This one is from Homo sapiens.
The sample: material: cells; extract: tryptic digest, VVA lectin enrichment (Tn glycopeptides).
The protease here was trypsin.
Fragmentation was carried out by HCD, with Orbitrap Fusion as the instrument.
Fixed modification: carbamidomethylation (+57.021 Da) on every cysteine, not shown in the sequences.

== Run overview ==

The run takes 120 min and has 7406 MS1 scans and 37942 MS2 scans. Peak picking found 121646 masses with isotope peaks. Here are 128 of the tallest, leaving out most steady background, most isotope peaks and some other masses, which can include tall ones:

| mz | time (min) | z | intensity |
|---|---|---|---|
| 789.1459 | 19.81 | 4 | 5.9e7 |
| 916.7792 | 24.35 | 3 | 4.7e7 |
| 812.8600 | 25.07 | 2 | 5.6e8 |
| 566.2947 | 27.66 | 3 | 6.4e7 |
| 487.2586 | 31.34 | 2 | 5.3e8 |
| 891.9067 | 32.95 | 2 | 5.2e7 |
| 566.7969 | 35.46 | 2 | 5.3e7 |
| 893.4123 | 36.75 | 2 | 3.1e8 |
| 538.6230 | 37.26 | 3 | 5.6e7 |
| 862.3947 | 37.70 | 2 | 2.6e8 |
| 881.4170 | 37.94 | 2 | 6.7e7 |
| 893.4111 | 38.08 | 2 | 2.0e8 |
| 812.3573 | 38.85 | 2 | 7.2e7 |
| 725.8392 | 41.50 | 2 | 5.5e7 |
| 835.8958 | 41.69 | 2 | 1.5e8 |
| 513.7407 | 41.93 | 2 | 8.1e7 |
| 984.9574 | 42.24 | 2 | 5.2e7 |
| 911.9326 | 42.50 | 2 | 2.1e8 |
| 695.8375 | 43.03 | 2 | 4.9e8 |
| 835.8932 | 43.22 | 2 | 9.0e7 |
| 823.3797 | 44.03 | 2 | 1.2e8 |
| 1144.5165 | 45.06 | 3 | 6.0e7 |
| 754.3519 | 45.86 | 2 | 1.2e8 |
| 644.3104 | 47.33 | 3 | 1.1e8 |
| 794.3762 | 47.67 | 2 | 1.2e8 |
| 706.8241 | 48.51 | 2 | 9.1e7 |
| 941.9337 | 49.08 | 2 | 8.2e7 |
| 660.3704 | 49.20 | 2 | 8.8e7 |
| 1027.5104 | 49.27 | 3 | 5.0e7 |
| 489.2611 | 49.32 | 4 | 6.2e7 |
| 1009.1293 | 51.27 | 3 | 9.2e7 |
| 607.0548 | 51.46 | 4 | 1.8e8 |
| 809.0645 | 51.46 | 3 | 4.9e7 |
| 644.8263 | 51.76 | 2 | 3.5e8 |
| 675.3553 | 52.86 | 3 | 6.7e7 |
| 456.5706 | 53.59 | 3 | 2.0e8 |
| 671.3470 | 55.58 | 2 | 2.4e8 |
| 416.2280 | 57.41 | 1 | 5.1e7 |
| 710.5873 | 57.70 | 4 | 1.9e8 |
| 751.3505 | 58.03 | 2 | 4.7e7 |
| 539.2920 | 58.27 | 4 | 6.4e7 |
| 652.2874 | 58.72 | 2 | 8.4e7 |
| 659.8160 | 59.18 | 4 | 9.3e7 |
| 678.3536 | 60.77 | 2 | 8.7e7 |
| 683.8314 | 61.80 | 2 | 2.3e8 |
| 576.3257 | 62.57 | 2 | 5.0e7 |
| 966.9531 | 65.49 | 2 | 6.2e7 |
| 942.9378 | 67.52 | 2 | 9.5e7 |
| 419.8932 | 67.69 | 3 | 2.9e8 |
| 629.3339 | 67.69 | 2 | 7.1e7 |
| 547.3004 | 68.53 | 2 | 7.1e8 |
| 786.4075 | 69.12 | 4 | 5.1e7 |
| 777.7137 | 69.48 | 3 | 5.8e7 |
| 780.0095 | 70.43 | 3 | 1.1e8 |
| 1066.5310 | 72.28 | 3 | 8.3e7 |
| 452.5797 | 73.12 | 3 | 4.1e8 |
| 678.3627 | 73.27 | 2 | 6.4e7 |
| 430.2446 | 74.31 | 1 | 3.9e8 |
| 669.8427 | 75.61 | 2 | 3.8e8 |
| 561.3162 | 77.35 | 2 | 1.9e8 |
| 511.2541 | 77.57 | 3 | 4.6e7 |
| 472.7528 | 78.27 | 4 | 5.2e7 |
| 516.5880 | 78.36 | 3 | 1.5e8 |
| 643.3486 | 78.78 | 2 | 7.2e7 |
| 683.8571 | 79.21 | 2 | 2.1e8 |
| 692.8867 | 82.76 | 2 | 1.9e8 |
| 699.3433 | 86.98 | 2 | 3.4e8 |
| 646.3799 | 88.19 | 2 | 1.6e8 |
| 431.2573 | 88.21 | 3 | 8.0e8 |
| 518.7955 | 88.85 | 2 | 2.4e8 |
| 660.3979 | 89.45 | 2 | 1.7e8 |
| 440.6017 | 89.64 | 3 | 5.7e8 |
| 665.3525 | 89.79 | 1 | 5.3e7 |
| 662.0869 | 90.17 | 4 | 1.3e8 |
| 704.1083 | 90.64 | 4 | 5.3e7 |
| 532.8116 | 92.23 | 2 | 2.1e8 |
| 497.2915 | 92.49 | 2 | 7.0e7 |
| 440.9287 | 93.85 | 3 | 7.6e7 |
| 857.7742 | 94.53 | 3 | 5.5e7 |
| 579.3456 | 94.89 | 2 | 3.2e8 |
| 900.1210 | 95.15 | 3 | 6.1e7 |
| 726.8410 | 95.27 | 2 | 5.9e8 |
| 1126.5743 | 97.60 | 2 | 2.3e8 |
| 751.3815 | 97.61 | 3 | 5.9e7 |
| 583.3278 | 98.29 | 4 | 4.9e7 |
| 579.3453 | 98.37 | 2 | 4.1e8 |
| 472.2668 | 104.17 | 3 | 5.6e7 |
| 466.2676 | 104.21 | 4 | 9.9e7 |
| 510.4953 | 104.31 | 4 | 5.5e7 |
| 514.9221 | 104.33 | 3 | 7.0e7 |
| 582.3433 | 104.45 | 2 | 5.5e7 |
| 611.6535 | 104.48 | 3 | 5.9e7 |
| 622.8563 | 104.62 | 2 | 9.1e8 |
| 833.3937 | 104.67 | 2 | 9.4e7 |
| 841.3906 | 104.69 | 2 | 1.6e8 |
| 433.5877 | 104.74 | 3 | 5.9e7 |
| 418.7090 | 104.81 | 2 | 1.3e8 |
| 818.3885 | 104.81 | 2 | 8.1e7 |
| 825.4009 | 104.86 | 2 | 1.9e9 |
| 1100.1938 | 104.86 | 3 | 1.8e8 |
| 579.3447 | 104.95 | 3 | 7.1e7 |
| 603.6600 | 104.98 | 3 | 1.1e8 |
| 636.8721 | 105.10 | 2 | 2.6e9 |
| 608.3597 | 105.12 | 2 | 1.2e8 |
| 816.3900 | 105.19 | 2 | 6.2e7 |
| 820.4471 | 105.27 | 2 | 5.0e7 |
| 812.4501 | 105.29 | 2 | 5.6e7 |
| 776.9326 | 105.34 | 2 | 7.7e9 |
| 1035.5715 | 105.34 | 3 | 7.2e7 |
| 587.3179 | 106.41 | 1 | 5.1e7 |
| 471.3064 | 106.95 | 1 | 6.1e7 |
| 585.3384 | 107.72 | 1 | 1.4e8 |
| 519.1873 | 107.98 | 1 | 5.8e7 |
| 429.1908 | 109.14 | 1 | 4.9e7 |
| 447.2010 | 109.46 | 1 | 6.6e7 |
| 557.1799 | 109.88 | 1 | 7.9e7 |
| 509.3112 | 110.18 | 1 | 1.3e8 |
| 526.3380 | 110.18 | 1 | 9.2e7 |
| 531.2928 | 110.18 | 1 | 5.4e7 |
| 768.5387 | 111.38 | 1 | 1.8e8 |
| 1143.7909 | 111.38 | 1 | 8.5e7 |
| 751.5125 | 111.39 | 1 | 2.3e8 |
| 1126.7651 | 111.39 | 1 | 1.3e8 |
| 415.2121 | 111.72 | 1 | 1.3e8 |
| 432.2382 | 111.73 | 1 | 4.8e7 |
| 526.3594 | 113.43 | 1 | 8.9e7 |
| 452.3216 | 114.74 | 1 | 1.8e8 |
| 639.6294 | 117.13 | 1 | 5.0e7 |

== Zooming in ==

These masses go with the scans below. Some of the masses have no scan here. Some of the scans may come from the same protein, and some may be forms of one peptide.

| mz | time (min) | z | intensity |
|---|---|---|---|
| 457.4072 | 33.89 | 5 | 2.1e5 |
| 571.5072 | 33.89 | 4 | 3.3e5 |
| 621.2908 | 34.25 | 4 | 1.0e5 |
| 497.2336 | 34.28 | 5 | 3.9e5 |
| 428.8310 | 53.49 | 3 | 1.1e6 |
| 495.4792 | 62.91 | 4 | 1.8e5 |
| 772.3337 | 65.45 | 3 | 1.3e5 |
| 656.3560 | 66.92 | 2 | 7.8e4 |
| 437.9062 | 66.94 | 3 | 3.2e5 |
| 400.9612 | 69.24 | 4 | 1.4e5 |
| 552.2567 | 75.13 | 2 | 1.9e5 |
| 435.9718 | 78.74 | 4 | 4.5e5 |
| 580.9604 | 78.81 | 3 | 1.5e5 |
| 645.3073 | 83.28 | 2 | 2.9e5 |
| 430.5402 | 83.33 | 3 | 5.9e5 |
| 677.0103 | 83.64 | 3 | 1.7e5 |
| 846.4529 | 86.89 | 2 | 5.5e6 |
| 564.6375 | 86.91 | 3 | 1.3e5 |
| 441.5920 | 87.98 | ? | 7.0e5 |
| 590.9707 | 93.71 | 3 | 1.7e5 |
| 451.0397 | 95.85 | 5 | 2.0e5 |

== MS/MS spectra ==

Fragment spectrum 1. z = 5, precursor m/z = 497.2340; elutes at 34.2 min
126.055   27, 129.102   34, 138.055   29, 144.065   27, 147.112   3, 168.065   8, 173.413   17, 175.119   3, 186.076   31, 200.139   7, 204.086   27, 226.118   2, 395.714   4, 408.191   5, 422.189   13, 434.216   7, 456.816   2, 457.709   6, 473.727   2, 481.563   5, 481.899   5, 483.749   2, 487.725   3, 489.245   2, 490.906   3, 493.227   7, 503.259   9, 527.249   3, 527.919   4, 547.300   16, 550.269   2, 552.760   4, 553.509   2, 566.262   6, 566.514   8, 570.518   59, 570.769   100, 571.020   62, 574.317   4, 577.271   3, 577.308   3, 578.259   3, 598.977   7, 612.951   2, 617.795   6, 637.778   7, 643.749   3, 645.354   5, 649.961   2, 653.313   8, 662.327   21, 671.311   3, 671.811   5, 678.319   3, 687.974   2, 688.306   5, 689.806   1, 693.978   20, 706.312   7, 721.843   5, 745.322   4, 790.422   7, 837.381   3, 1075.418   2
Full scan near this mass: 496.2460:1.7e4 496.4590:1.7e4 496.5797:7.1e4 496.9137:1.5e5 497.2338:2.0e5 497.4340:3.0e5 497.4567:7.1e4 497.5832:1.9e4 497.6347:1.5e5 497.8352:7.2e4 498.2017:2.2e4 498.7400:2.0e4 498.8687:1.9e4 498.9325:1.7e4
Fragment assignments:
mz,ion
175.119,y1
434.216,y3
547.300,y4
662.327,y5
790.422,y6
395.714,y6++
503.259,y8++
617.795,y11++
653.313,y12++
721.843,y13++
481.563,y13+++
527.249,y14+++
612.951,y16+++
693.978,y18+++
200.139,b2
837.381,b7
487.725,b8++
637.778,b12++
745.322,b14++
578.259,b16+++
138.055,oxonium HexNAc fragment
144.065,oxonium HexNAc fragment
168.065,oxonium HexNAc-2H2O
186.076,oxonium HexNAc-H2O
204.086,oxonium HexNAc
570.518,Y0++++
481.899,y13+++ M+1
570.769,Y0++++ M+1
571.020,Y0++++ M+2
Top candidate: AKNEQEHHAGGDS[Glycan:O-HexNAc1]QKDIMQR, 90%
Protein: N-acetylgalactosaminyltransferase 7 (GALNT7, Q86SF2)

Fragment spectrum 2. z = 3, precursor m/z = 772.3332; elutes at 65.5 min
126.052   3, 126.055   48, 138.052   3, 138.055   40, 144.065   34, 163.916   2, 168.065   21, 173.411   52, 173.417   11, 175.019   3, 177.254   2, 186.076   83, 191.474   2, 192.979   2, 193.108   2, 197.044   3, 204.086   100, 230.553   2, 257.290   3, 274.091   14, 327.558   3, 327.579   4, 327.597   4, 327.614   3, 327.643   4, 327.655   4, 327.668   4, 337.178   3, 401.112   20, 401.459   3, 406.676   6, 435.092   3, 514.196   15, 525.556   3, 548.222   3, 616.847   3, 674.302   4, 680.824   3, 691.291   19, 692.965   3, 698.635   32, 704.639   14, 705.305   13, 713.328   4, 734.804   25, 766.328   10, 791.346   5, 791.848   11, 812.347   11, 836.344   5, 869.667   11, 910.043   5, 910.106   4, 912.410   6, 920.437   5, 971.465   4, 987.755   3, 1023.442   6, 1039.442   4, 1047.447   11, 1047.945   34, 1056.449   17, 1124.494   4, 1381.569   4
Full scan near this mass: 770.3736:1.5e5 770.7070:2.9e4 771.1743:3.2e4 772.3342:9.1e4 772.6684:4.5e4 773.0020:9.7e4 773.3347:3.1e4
Fragment assignments:
mz,ion
812.347,y7
406.676,y7++
1023.442,y9
1124.494,y10
1381.569,y12
691.291,y12++
734.804,y13++
791.346,y14++
912.410,y16++
401.112,b3-NH3
514.196,b4-NH3
713.328,b6-H2O
138.055,oxonium HexNAc fragment
144.065,oxonium HexNAc fragment
168.065,oxonium HexNAc-2H2O
186.076,oxonium HexNAc-H2O
204.086,oxonium HexNAc
704.639,Y0+++
1056.449,Y0++
Top candidate: QCELLSPCTPNPCEHGGR and O-linked sugar of composition HexNAc1 (+203.079 Da), position not fixed by the fragments, 90%
Protein: Neurogenic locus notch homolog protein 3 (NOTCH3, Q9UM47)

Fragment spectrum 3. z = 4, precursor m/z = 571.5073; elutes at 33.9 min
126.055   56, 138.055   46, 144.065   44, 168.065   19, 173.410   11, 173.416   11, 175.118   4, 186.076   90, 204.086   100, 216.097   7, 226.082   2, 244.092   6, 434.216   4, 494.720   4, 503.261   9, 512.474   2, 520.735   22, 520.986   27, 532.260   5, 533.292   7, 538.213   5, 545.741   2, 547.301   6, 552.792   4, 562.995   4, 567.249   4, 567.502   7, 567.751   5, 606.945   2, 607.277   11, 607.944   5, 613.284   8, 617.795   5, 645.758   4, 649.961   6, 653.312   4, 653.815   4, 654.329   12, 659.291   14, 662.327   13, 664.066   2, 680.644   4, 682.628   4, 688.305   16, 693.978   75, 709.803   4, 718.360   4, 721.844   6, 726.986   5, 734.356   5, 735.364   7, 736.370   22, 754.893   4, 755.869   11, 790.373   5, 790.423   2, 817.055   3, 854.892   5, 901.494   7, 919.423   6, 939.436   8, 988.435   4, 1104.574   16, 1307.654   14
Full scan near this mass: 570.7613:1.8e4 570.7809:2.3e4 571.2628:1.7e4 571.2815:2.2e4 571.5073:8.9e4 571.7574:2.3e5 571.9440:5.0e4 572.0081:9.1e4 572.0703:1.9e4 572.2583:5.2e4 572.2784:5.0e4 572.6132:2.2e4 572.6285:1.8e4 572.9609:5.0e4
Fragment assignments:
mz,ion
175.118,y1
434.216,y3
547.301,y4
662.327,y5
790.423,y6
503.261,y8++
617.795,y11++
653.312,y12++
721.844,y13++
790.373,y14++
854.892,y15++
244.092,b2
538.213,b10++
645.758,b12++
709.803,b13++
226.082,b2-H2O
216.097,a2
138.055,oxonium HexNAc fragment
144.065,oxonium HexNAc fragment
168.065,oxonium HexNAc-2H2O
186.076,oxonium HexNAc-H2O
204.086,oxonium HexNAc
520.735,Y0++++
693.978,Y0+++
520.986,Y0++++ M+1
653.815,y12++ M+1
Top candidate: NEQEHHAGGDS[Glycan:O-HexNAc1]QKDIMQR, 90%
Protein: N-acetylgalactosaminyltransferase 7 (GALNT7, Q86SF2)

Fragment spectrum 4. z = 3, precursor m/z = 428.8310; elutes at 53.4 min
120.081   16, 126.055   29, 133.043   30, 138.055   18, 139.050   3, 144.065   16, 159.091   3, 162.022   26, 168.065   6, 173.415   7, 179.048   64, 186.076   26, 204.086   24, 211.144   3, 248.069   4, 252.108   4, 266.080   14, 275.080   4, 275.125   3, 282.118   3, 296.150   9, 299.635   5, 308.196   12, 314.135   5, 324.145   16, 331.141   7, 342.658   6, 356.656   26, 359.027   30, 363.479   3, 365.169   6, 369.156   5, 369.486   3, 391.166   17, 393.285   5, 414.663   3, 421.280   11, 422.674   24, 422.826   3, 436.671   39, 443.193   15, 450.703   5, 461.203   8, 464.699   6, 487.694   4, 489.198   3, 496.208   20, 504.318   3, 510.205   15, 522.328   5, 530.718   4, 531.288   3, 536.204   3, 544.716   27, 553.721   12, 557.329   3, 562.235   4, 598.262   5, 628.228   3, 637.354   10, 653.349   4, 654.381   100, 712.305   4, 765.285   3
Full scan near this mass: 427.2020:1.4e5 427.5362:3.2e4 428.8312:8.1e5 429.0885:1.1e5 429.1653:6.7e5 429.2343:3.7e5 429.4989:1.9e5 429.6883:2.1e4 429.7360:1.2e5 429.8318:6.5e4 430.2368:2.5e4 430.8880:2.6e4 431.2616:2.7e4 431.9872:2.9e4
Fragment assignments:
mz,ion
179.048,y1
266.080,y2
324.145,b2
461.203,b3
598.262,b4
299.635,b4++
712.305,b5
356.656,b5++
436.671,b6++
510.205,b7++
553.721,b8++
248.069,y2-H2O
443.193,b3-H2O
544.716,b8-H2O++
296.150,a2
422.826,prec-H2O+++
120.081,imm F
133.043,imm C(cam)
159.091,imm W
Top candidate: HWHHNCFSC, 99%
Protein: Four and a half LIM domains protein 3 (FHL3, Q13643)

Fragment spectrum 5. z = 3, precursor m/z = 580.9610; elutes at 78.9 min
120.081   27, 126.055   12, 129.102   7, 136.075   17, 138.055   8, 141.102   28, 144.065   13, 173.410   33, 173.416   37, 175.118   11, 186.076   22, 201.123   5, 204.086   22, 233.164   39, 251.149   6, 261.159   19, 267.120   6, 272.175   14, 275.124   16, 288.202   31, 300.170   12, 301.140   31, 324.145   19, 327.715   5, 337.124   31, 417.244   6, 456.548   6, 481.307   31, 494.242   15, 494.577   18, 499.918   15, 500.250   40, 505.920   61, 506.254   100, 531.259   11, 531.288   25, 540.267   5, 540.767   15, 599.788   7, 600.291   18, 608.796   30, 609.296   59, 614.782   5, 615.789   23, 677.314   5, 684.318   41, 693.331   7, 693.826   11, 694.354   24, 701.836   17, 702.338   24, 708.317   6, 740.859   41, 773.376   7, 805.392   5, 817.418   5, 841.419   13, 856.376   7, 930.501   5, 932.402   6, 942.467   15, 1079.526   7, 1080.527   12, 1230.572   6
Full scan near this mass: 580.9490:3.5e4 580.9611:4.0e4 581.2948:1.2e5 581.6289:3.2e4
Fragment assignments:
mz,ion
708.317,y6
932.402,y8
1230.572,y11
615.789,y11++
684.318,y12++
456.548,y12+++
740.859,y13++
494.242,y13+++
261.159,b2
677.314,b11++
129.102,y1-H2O
531.259,y5-NH3
233.164,a2
120.081,imm F
494.577,y13+++ M+1
Top candidate: FIIHNALSHCCLAGK, 90%
Protein: Calmodulin-regulated spectrin-associated protein 3 (CAMSAP3, Q9P1Y5)

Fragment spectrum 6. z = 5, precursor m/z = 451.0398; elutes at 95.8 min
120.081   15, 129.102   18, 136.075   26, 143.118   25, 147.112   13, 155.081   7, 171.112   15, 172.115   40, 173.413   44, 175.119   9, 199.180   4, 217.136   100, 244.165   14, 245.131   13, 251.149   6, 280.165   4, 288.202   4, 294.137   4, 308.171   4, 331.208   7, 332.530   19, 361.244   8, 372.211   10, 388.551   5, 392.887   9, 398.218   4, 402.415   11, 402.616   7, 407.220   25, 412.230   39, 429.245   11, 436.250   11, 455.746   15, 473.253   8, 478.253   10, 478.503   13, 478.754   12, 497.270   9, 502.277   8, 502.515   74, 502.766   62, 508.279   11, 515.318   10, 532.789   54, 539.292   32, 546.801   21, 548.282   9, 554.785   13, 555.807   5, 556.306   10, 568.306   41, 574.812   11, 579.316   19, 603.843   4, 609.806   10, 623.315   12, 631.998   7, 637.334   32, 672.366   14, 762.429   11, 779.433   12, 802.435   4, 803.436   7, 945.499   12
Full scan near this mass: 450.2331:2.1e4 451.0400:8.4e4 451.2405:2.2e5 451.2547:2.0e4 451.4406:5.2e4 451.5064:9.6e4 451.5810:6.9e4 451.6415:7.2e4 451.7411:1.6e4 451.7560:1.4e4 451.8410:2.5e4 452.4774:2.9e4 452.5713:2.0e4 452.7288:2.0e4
Fragment assignments:
mz,ion
147.112,y1
244.165,y2
429.245,y4
672.366,y6
945.499,y9
473.253,y9++
554.785,y10++
623.315,y11++
548.282,y14+++
637.334,y17+++
245.131,b2
631.998,b17+++
129.102,y1-H2O
478.253,b5-H2O
217.136,a2
308.171,internal GIH
398.218,internal IHF
502.277,internal PPGIH
120.081,imm F
136.075,imm Y
Top candidate: MIPPGIHFLHYSSVDKANPK, 99%
Protein: Protein AAR2 homolog (AAR2, Q9Y312)

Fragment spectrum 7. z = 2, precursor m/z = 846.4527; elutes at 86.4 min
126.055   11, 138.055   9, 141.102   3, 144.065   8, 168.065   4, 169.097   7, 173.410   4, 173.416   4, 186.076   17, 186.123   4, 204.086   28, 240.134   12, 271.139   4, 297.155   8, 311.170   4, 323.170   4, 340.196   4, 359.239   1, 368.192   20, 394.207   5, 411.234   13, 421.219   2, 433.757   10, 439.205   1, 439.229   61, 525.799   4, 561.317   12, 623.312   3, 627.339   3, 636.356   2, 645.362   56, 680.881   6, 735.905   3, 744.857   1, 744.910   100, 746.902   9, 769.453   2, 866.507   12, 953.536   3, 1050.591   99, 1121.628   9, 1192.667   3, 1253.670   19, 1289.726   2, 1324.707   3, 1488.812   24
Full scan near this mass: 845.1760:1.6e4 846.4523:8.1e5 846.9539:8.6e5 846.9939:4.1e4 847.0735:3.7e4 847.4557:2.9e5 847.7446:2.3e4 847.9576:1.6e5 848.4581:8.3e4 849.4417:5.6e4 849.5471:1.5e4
Fragment assignments:
mz,ion
359.239,y3
769.453,y7
866.507,y8
433.757,y8++
953.536,y9
1050.591,y10
525.799,y10++
1121.628,y11
561.317,y11++
1192.667,y12
1289.726,y13
645.362,y13++
680.881,y14++
297.155,b4
368.192,b5
439.229,b6
623.312,b8
636.356,y13-H2O++
421.219,b6-H2O
340.196,a5
411.234,a6
138.055,oxonium HexNAc fragment
144.065,oxonium HexNAc fragment
168.065,oxonium HexNAc-2H2O
186.076,oxonium HexNAc-H2O
204.086,oxonium HexNAc
744.910,Y0++
1488.812,Y0
141.102,internal AP-CO
169.097,internal AP
240.134,internal APA
311.170,internal APAA
Top candidate: AGAPAAPS[Glycan:O-HexNAc1]PPALELAR, 90%
Protein: Xyloside xylosyltransferase 1 (XXYLT1, Q8NBI6)

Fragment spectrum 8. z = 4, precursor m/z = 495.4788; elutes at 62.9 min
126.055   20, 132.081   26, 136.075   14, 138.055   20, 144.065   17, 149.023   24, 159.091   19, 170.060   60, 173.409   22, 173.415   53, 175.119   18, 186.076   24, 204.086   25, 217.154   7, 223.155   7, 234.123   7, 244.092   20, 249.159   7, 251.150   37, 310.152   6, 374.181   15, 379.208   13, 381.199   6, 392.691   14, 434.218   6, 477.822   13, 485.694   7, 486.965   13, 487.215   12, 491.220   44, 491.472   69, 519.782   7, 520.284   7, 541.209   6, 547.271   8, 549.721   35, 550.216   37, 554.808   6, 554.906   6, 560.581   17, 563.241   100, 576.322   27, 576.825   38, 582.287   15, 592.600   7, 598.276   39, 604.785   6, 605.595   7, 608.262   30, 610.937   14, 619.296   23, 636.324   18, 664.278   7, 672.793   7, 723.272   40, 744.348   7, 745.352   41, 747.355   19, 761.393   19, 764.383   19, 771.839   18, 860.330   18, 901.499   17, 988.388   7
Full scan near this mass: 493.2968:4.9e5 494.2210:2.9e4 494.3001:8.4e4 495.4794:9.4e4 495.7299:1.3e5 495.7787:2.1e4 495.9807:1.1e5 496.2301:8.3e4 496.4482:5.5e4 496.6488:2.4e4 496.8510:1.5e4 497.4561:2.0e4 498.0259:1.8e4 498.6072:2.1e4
Fragment assignments:
mz,ion
175.119,y1
563.241,y4
723.272,y5
860.330,y6
988.388,y7
608.262,y9++
491.220,y11+++
771.839,y12++
560.581,y13+++
598.276,y14+++
636.324,b5
764.383,b6
550.216,y8-NH3++
619.296,b5-NH3
310.152,b5-NH3++
747.355,b6-NH3
374.181,b6-NH3++
159.091,imm W
Top candidate: WLHAQQVQQHCPMCR, 99%
Protein: Anaphase-promoting complex subunit 11 (ANAPC11, Q9NYG5)

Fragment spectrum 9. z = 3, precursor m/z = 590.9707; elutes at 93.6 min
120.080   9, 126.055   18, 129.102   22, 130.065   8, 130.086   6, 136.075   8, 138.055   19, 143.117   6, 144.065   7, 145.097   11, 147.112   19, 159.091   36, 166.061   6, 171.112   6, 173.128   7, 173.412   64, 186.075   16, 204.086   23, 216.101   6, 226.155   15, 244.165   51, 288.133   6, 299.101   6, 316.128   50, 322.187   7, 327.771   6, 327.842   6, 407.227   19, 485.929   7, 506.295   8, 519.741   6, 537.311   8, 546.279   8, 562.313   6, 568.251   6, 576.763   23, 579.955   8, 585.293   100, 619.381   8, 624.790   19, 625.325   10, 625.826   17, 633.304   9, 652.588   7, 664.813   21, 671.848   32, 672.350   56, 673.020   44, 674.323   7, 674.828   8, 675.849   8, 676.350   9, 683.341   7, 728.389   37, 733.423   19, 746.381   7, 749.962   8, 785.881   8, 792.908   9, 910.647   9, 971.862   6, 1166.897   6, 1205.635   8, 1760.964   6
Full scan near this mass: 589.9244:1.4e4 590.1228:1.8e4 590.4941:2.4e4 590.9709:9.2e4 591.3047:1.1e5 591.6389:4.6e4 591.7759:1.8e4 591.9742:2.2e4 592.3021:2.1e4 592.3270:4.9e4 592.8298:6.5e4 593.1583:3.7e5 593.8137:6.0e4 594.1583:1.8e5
Fragment assignments:
mz,ion
147.112,y1
244.165,y2
407.227,y3
506.295,y4
619.381,y5
733.423,y6
1205.635,y10
671.848,y11++
728.389,y12++
485.929,y12+++
792.908,y13++
316.128,b2
519.741,b8++
576.763,b9++
633.304,b10++
129.102,y1-H2O
130.086,y1-NH3
226.155,y2-H2O
568.251,b9-NH3++
624.790,b10-NH3++
674.323,b11-NH3++
288.133,a2
585.293,prec-NH3+++
322.187,internal IHA
136.075,imm Y
159.091,imm W
674.828,b11-NH3++ M+1
Top candidate: WEIHAYTHNLVYPK, 99%
Protein: Serine/threonine-protein kinase D3 (PRKD3, O94806)

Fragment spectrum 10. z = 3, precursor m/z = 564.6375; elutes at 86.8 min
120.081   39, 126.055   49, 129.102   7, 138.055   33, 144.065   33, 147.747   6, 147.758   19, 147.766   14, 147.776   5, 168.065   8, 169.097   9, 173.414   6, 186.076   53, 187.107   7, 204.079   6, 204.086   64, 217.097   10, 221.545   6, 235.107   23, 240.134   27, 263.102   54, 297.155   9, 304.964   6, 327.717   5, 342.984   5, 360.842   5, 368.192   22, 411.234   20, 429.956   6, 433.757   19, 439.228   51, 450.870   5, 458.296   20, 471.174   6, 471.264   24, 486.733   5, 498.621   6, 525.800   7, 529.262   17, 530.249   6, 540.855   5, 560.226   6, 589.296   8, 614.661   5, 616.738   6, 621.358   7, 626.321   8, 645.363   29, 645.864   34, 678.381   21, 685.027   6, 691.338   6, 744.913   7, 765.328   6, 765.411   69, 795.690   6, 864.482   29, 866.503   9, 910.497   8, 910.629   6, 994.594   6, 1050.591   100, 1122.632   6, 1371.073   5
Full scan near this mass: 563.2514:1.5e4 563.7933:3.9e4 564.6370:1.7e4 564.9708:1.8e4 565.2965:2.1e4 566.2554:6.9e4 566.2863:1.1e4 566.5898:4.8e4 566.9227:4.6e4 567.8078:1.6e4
Fragment assignments: no assignments
Top candidate: no peptide assigned

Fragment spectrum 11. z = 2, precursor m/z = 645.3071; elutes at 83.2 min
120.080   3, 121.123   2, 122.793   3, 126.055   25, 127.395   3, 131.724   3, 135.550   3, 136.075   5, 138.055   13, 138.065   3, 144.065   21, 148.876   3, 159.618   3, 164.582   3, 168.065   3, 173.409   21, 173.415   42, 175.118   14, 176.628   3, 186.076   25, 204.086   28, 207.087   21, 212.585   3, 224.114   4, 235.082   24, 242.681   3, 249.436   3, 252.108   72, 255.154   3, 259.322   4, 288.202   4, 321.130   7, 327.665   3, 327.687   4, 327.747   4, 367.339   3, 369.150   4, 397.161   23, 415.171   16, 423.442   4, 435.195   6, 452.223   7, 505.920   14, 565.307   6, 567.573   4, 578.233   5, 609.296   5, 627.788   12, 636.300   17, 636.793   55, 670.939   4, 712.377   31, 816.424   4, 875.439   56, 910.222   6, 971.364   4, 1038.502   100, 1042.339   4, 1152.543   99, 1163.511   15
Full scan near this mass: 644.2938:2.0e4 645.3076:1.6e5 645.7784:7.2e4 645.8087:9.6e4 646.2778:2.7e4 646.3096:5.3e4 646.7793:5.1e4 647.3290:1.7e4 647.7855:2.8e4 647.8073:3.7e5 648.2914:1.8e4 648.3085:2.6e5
Fragment assignments:
mz,ion
175.118,y1
452.223,y3
565.307,y4
712.377,y5
875.439,y6
1038.502,y7
1152.543,y8
252.108,b2
415.171,b3
578.233,b4
435.195,y3-NH3
235.082,b2-NH3
397.161,b3-H2O
224.114,a2
636.300,prec-H2O++
636.793,prec-NH3++
120.080,imm F
136.075,imm Y
Top candidate: HNYYFINYR, 99%
Protein: General transcription factor IIE subunit 1 (GTF2E1, P29083)

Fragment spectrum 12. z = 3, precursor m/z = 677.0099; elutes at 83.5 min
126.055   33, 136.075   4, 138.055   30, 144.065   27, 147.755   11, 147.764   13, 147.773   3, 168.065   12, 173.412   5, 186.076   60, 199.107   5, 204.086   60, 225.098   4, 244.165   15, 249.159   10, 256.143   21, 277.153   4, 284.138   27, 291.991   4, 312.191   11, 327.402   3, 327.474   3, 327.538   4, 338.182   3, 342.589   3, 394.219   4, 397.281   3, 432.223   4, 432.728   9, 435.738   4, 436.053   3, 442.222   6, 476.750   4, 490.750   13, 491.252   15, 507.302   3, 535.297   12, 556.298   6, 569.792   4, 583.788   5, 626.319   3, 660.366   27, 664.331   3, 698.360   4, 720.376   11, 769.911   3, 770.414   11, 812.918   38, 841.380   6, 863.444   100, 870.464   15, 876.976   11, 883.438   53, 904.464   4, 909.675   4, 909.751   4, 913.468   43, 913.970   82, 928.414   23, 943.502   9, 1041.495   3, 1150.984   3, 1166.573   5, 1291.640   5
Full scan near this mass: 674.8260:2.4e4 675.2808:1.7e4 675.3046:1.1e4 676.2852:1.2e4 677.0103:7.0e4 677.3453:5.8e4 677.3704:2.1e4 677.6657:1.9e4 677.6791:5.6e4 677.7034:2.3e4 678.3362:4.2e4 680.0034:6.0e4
Fragment assignments: no assignments
Top candidate: unknown

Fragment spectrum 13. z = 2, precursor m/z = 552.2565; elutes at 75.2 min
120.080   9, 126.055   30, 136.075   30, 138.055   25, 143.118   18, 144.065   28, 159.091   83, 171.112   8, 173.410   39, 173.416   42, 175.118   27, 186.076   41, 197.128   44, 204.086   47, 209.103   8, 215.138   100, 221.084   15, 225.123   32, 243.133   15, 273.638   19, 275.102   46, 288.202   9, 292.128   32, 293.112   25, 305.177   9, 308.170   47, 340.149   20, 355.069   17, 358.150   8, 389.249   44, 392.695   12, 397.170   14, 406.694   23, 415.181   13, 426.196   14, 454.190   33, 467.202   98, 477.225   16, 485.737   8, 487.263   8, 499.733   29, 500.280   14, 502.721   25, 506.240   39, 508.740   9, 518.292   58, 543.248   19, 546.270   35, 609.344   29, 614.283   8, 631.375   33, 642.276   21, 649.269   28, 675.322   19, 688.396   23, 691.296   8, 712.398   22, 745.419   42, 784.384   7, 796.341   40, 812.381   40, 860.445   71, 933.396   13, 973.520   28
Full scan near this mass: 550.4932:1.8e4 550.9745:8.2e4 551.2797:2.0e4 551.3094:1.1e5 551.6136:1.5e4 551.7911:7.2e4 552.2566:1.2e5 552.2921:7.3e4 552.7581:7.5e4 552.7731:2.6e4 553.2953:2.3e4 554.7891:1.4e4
Fragment assignments:
mz,ion
292.128,y2
649.269,y5
796.341,y6
933.396,y7
467.202,y7++
502.721,y8++
171.112,b2
308.170,b3
675.322,b6
812.381,b7
406.694,b7++
499.733,b8++
143.118,a2
784.384,a7
543.248,prec-H2O++
358.150,internal GYH
120.080,imm F
136.075,imm Y
159.091,imm W
Top candidate: VAHFGYHWS, 99%
Protein: NADH dehydrogenase [ubiquinone] 1 alpha subcomplex subunit 1 (NDUFA1, O15239)

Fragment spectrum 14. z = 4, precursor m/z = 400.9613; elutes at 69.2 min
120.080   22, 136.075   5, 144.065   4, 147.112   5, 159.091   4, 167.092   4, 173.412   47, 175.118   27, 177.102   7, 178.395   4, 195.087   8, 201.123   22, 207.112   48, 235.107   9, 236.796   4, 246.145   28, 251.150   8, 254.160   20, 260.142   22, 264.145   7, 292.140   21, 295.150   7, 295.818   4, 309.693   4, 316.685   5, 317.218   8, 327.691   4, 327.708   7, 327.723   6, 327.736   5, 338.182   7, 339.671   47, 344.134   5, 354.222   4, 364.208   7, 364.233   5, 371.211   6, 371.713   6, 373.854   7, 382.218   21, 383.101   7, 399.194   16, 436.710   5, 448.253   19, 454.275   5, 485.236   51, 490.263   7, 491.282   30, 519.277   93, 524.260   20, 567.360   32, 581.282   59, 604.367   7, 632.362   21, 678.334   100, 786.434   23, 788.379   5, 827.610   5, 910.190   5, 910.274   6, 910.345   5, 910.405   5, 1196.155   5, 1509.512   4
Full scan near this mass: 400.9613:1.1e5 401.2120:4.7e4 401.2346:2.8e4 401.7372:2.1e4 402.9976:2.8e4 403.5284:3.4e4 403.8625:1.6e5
Fragment assignments:
mz,ion
175.118,y1
338.182,y2
524.260,y3
581.282,y4
678.334,y5
339.671,y5++
436.710,y7++
485.236,y8++
254.160,b2
382.218,b3
519.277,b4
260.142,b4++
632.362,b5
316.685,b5++
786.434,b7
364.208,b3-H2O
354.222,a3
491.282,a4
604.367,a5
167.092,internal GH-CO
195.087,internal GH
251.150,internal HL
292.140,internal PGH
136.075,imm Y
159.091,imm W
Top candidate: RPQHLPGHPGWYR, 99%
Protein: DNA polymerase subunit gamma-1 (POLG, P54098)

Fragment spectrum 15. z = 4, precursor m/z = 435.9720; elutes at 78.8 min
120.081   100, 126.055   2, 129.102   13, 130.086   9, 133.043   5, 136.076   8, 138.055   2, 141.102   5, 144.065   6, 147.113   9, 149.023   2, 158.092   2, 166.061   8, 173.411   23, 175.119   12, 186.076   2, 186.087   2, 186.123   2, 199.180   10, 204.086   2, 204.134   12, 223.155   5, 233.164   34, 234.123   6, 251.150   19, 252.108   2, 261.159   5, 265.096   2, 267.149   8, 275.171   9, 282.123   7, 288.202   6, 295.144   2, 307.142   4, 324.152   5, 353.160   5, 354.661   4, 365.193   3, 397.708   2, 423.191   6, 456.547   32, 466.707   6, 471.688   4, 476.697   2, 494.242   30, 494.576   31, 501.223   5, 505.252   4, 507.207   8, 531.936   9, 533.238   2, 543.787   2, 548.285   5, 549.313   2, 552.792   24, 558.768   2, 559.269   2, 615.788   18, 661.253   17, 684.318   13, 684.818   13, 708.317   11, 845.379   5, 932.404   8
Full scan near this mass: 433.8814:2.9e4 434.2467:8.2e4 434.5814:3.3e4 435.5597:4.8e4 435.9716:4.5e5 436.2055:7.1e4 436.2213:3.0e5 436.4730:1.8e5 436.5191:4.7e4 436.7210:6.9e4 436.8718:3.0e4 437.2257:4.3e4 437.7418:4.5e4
Same neutral mass as scan 5, in a different charge state and at about the same time. The peaks in common include scan 5's b2, y6, y8, y11++, y12++, y12+++ and y13+++.
Fragment assignments:
mz,ion
147.113,y1
204.134,y2
275.171,y3
548.285,y5
708.317,y6
354.661,y6++
845.379,y7
423.191,y7++
932.404,y8
466.707,y8++
558.768,y10++
615.788,y11++
684.318,y12++
456.547,y12+++
494.242,y13+++
531.936,y14+++
261.159,b2
129.102,y1-H2O
130.086,y1-NH3
186.123,y2-H2O
233.164,a2
158.092,internal NA-CO
186.087,internal NA
223.155,internal IH-CO
251.150,internal IH
252.108,internal HN
365.193,internal IHN
120.081,imm F
133.043,imm C(cam)
494.576,y13+++ M+1
559.269,y10++ M+1
684.818,y12++ M+1
Top candidate: FIIHNALSHCCLAGK, 99%
Protein: Calmodulin-regulated spectrin-associated protein 3 (CAMSAP3, Q9P1Y5)

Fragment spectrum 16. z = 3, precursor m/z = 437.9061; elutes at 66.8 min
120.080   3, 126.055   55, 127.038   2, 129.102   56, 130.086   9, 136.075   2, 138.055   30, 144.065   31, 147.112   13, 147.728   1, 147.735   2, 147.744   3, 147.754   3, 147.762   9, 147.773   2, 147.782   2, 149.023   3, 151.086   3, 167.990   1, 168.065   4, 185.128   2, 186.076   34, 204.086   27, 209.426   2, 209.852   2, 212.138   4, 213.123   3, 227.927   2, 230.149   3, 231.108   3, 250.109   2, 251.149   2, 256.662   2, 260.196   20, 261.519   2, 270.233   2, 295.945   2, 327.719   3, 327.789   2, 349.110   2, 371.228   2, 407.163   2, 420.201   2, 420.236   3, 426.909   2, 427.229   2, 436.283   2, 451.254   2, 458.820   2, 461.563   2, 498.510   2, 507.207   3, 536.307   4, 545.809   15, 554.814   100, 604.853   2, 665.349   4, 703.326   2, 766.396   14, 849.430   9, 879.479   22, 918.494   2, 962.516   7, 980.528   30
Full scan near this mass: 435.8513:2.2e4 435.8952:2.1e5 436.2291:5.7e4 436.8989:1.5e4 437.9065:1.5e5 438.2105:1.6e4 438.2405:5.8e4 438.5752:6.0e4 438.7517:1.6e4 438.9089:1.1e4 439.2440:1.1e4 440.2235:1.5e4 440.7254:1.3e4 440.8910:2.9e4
Fragment assignments:
mz,ion
147.112,y1
260.196,y2
536.307,y4
665.349,y5
766.396,y6
879.479,y7
980.528,y8
230.149,b2
849.430,b7
962.516,b8
129.102,y1-H2O
130.086,y1-NH3
371.228,y3-H2O
212.138,b2-H2O
213.123,b2-NH3
138.055,oxonium HexNAc fragment
144.065,oxonium HexNAc fragment
168.065,oxonium HexNAc-2H2O
186.076,oxonium HexNAc-H2O
204.086,oxonium HexNAc
554.814,Y0++
507.207,internal TEFE
120.080,imm F
Top candidate: KTITEFELK and O-linked sugar of composition HexNAc1 (+203.079 Da), position not fixed by the fragments, 90%
Protein: Extracellular matrix organizing protein FRAS1 (FRAS1, Q86XX4)

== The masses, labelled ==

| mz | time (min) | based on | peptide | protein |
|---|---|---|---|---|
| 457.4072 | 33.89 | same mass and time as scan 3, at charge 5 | NEQEHHAGGDS[Glycan:O-HexNAc1]QKDIMQR | GALNT7 |
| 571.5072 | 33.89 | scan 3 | NEQEHHAGGDS[Glycan:O-HexNAc1]QKDIMQR | GALNT7 |
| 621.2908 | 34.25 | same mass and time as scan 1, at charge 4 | AKNEQEHHAGGDS[Glycan:O-HexNAc1]QKDIMQR | GALNT7 |
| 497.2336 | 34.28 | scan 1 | AKNEQEHHAGGDS[Glycan:O-HexNAc1]QKDIMQR | GALNT7 |
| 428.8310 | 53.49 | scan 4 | HWHHNCFSC | FHL3 |
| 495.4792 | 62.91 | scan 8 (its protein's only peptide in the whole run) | WLHAQQVQQHCPMCR | ANAPC11 (rests on one peptide) |
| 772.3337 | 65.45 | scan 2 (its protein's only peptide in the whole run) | QCELLSPCTPNPCEHGGR and O-linked sugar of composition HexNAc1 (+203.079 Da), position not fixed by the fragments | NOTCH3 (rests on one peptide) |
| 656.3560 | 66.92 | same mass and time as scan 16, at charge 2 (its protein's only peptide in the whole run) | KTITEFELK, carrying O-linked sugar of composition HexNAc1 (+203.079 Da) at an undetermined site | FRAS1 (rests on one peptide) |
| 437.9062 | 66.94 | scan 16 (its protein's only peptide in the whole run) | KTITEFELK with O-linked sugar of composition HexNAc1 (+203.079 Da) (unlocalised) | FRAS1 (rests on one peptide) |
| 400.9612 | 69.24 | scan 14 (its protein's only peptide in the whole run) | RPQHLPGHPGWYR | POLG (rests on one peptide) |
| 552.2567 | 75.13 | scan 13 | VAHFGYHWS | NDUFA1 |
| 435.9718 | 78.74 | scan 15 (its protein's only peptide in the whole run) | FIIHNALSHCCLAGK | CAMSAP3 (rests on one peptide) |
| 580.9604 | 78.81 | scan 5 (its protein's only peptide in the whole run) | FIIHNALSHCCLAGK | CAMSAP3 (rests on one peptide) |
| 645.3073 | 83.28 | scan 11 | HNYYFINYR | GTF2E1 |
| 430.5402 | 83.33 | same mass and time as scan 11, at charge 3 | HNYYFINYR | GTF2E1 |
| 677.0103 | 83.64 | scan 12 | no label | - |
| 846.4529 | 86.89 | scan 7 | AGAPAAPS[Glycan:O-HexNAc1]PPALELAR | XXYLT1 |
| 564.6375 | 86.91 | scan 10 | no label | - |
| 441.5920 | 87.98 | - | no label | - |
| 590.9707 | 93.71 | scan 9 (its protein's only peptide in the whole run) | WEIHAYTHNLVYPK | PRKD3 (rests on one peptide) |
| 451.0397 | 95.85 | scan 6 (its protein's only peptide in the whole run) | MIPPGIHFLHYSSVDKANPK | AAR2 (rests on one peptide) |

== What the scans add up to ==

- Scans 1 and 3: 2 peptides of N-acetylgalactosaminyltransferase 7 (GALNT7, Q86SF2). These scans cover residues 91-110 of its 657 residues.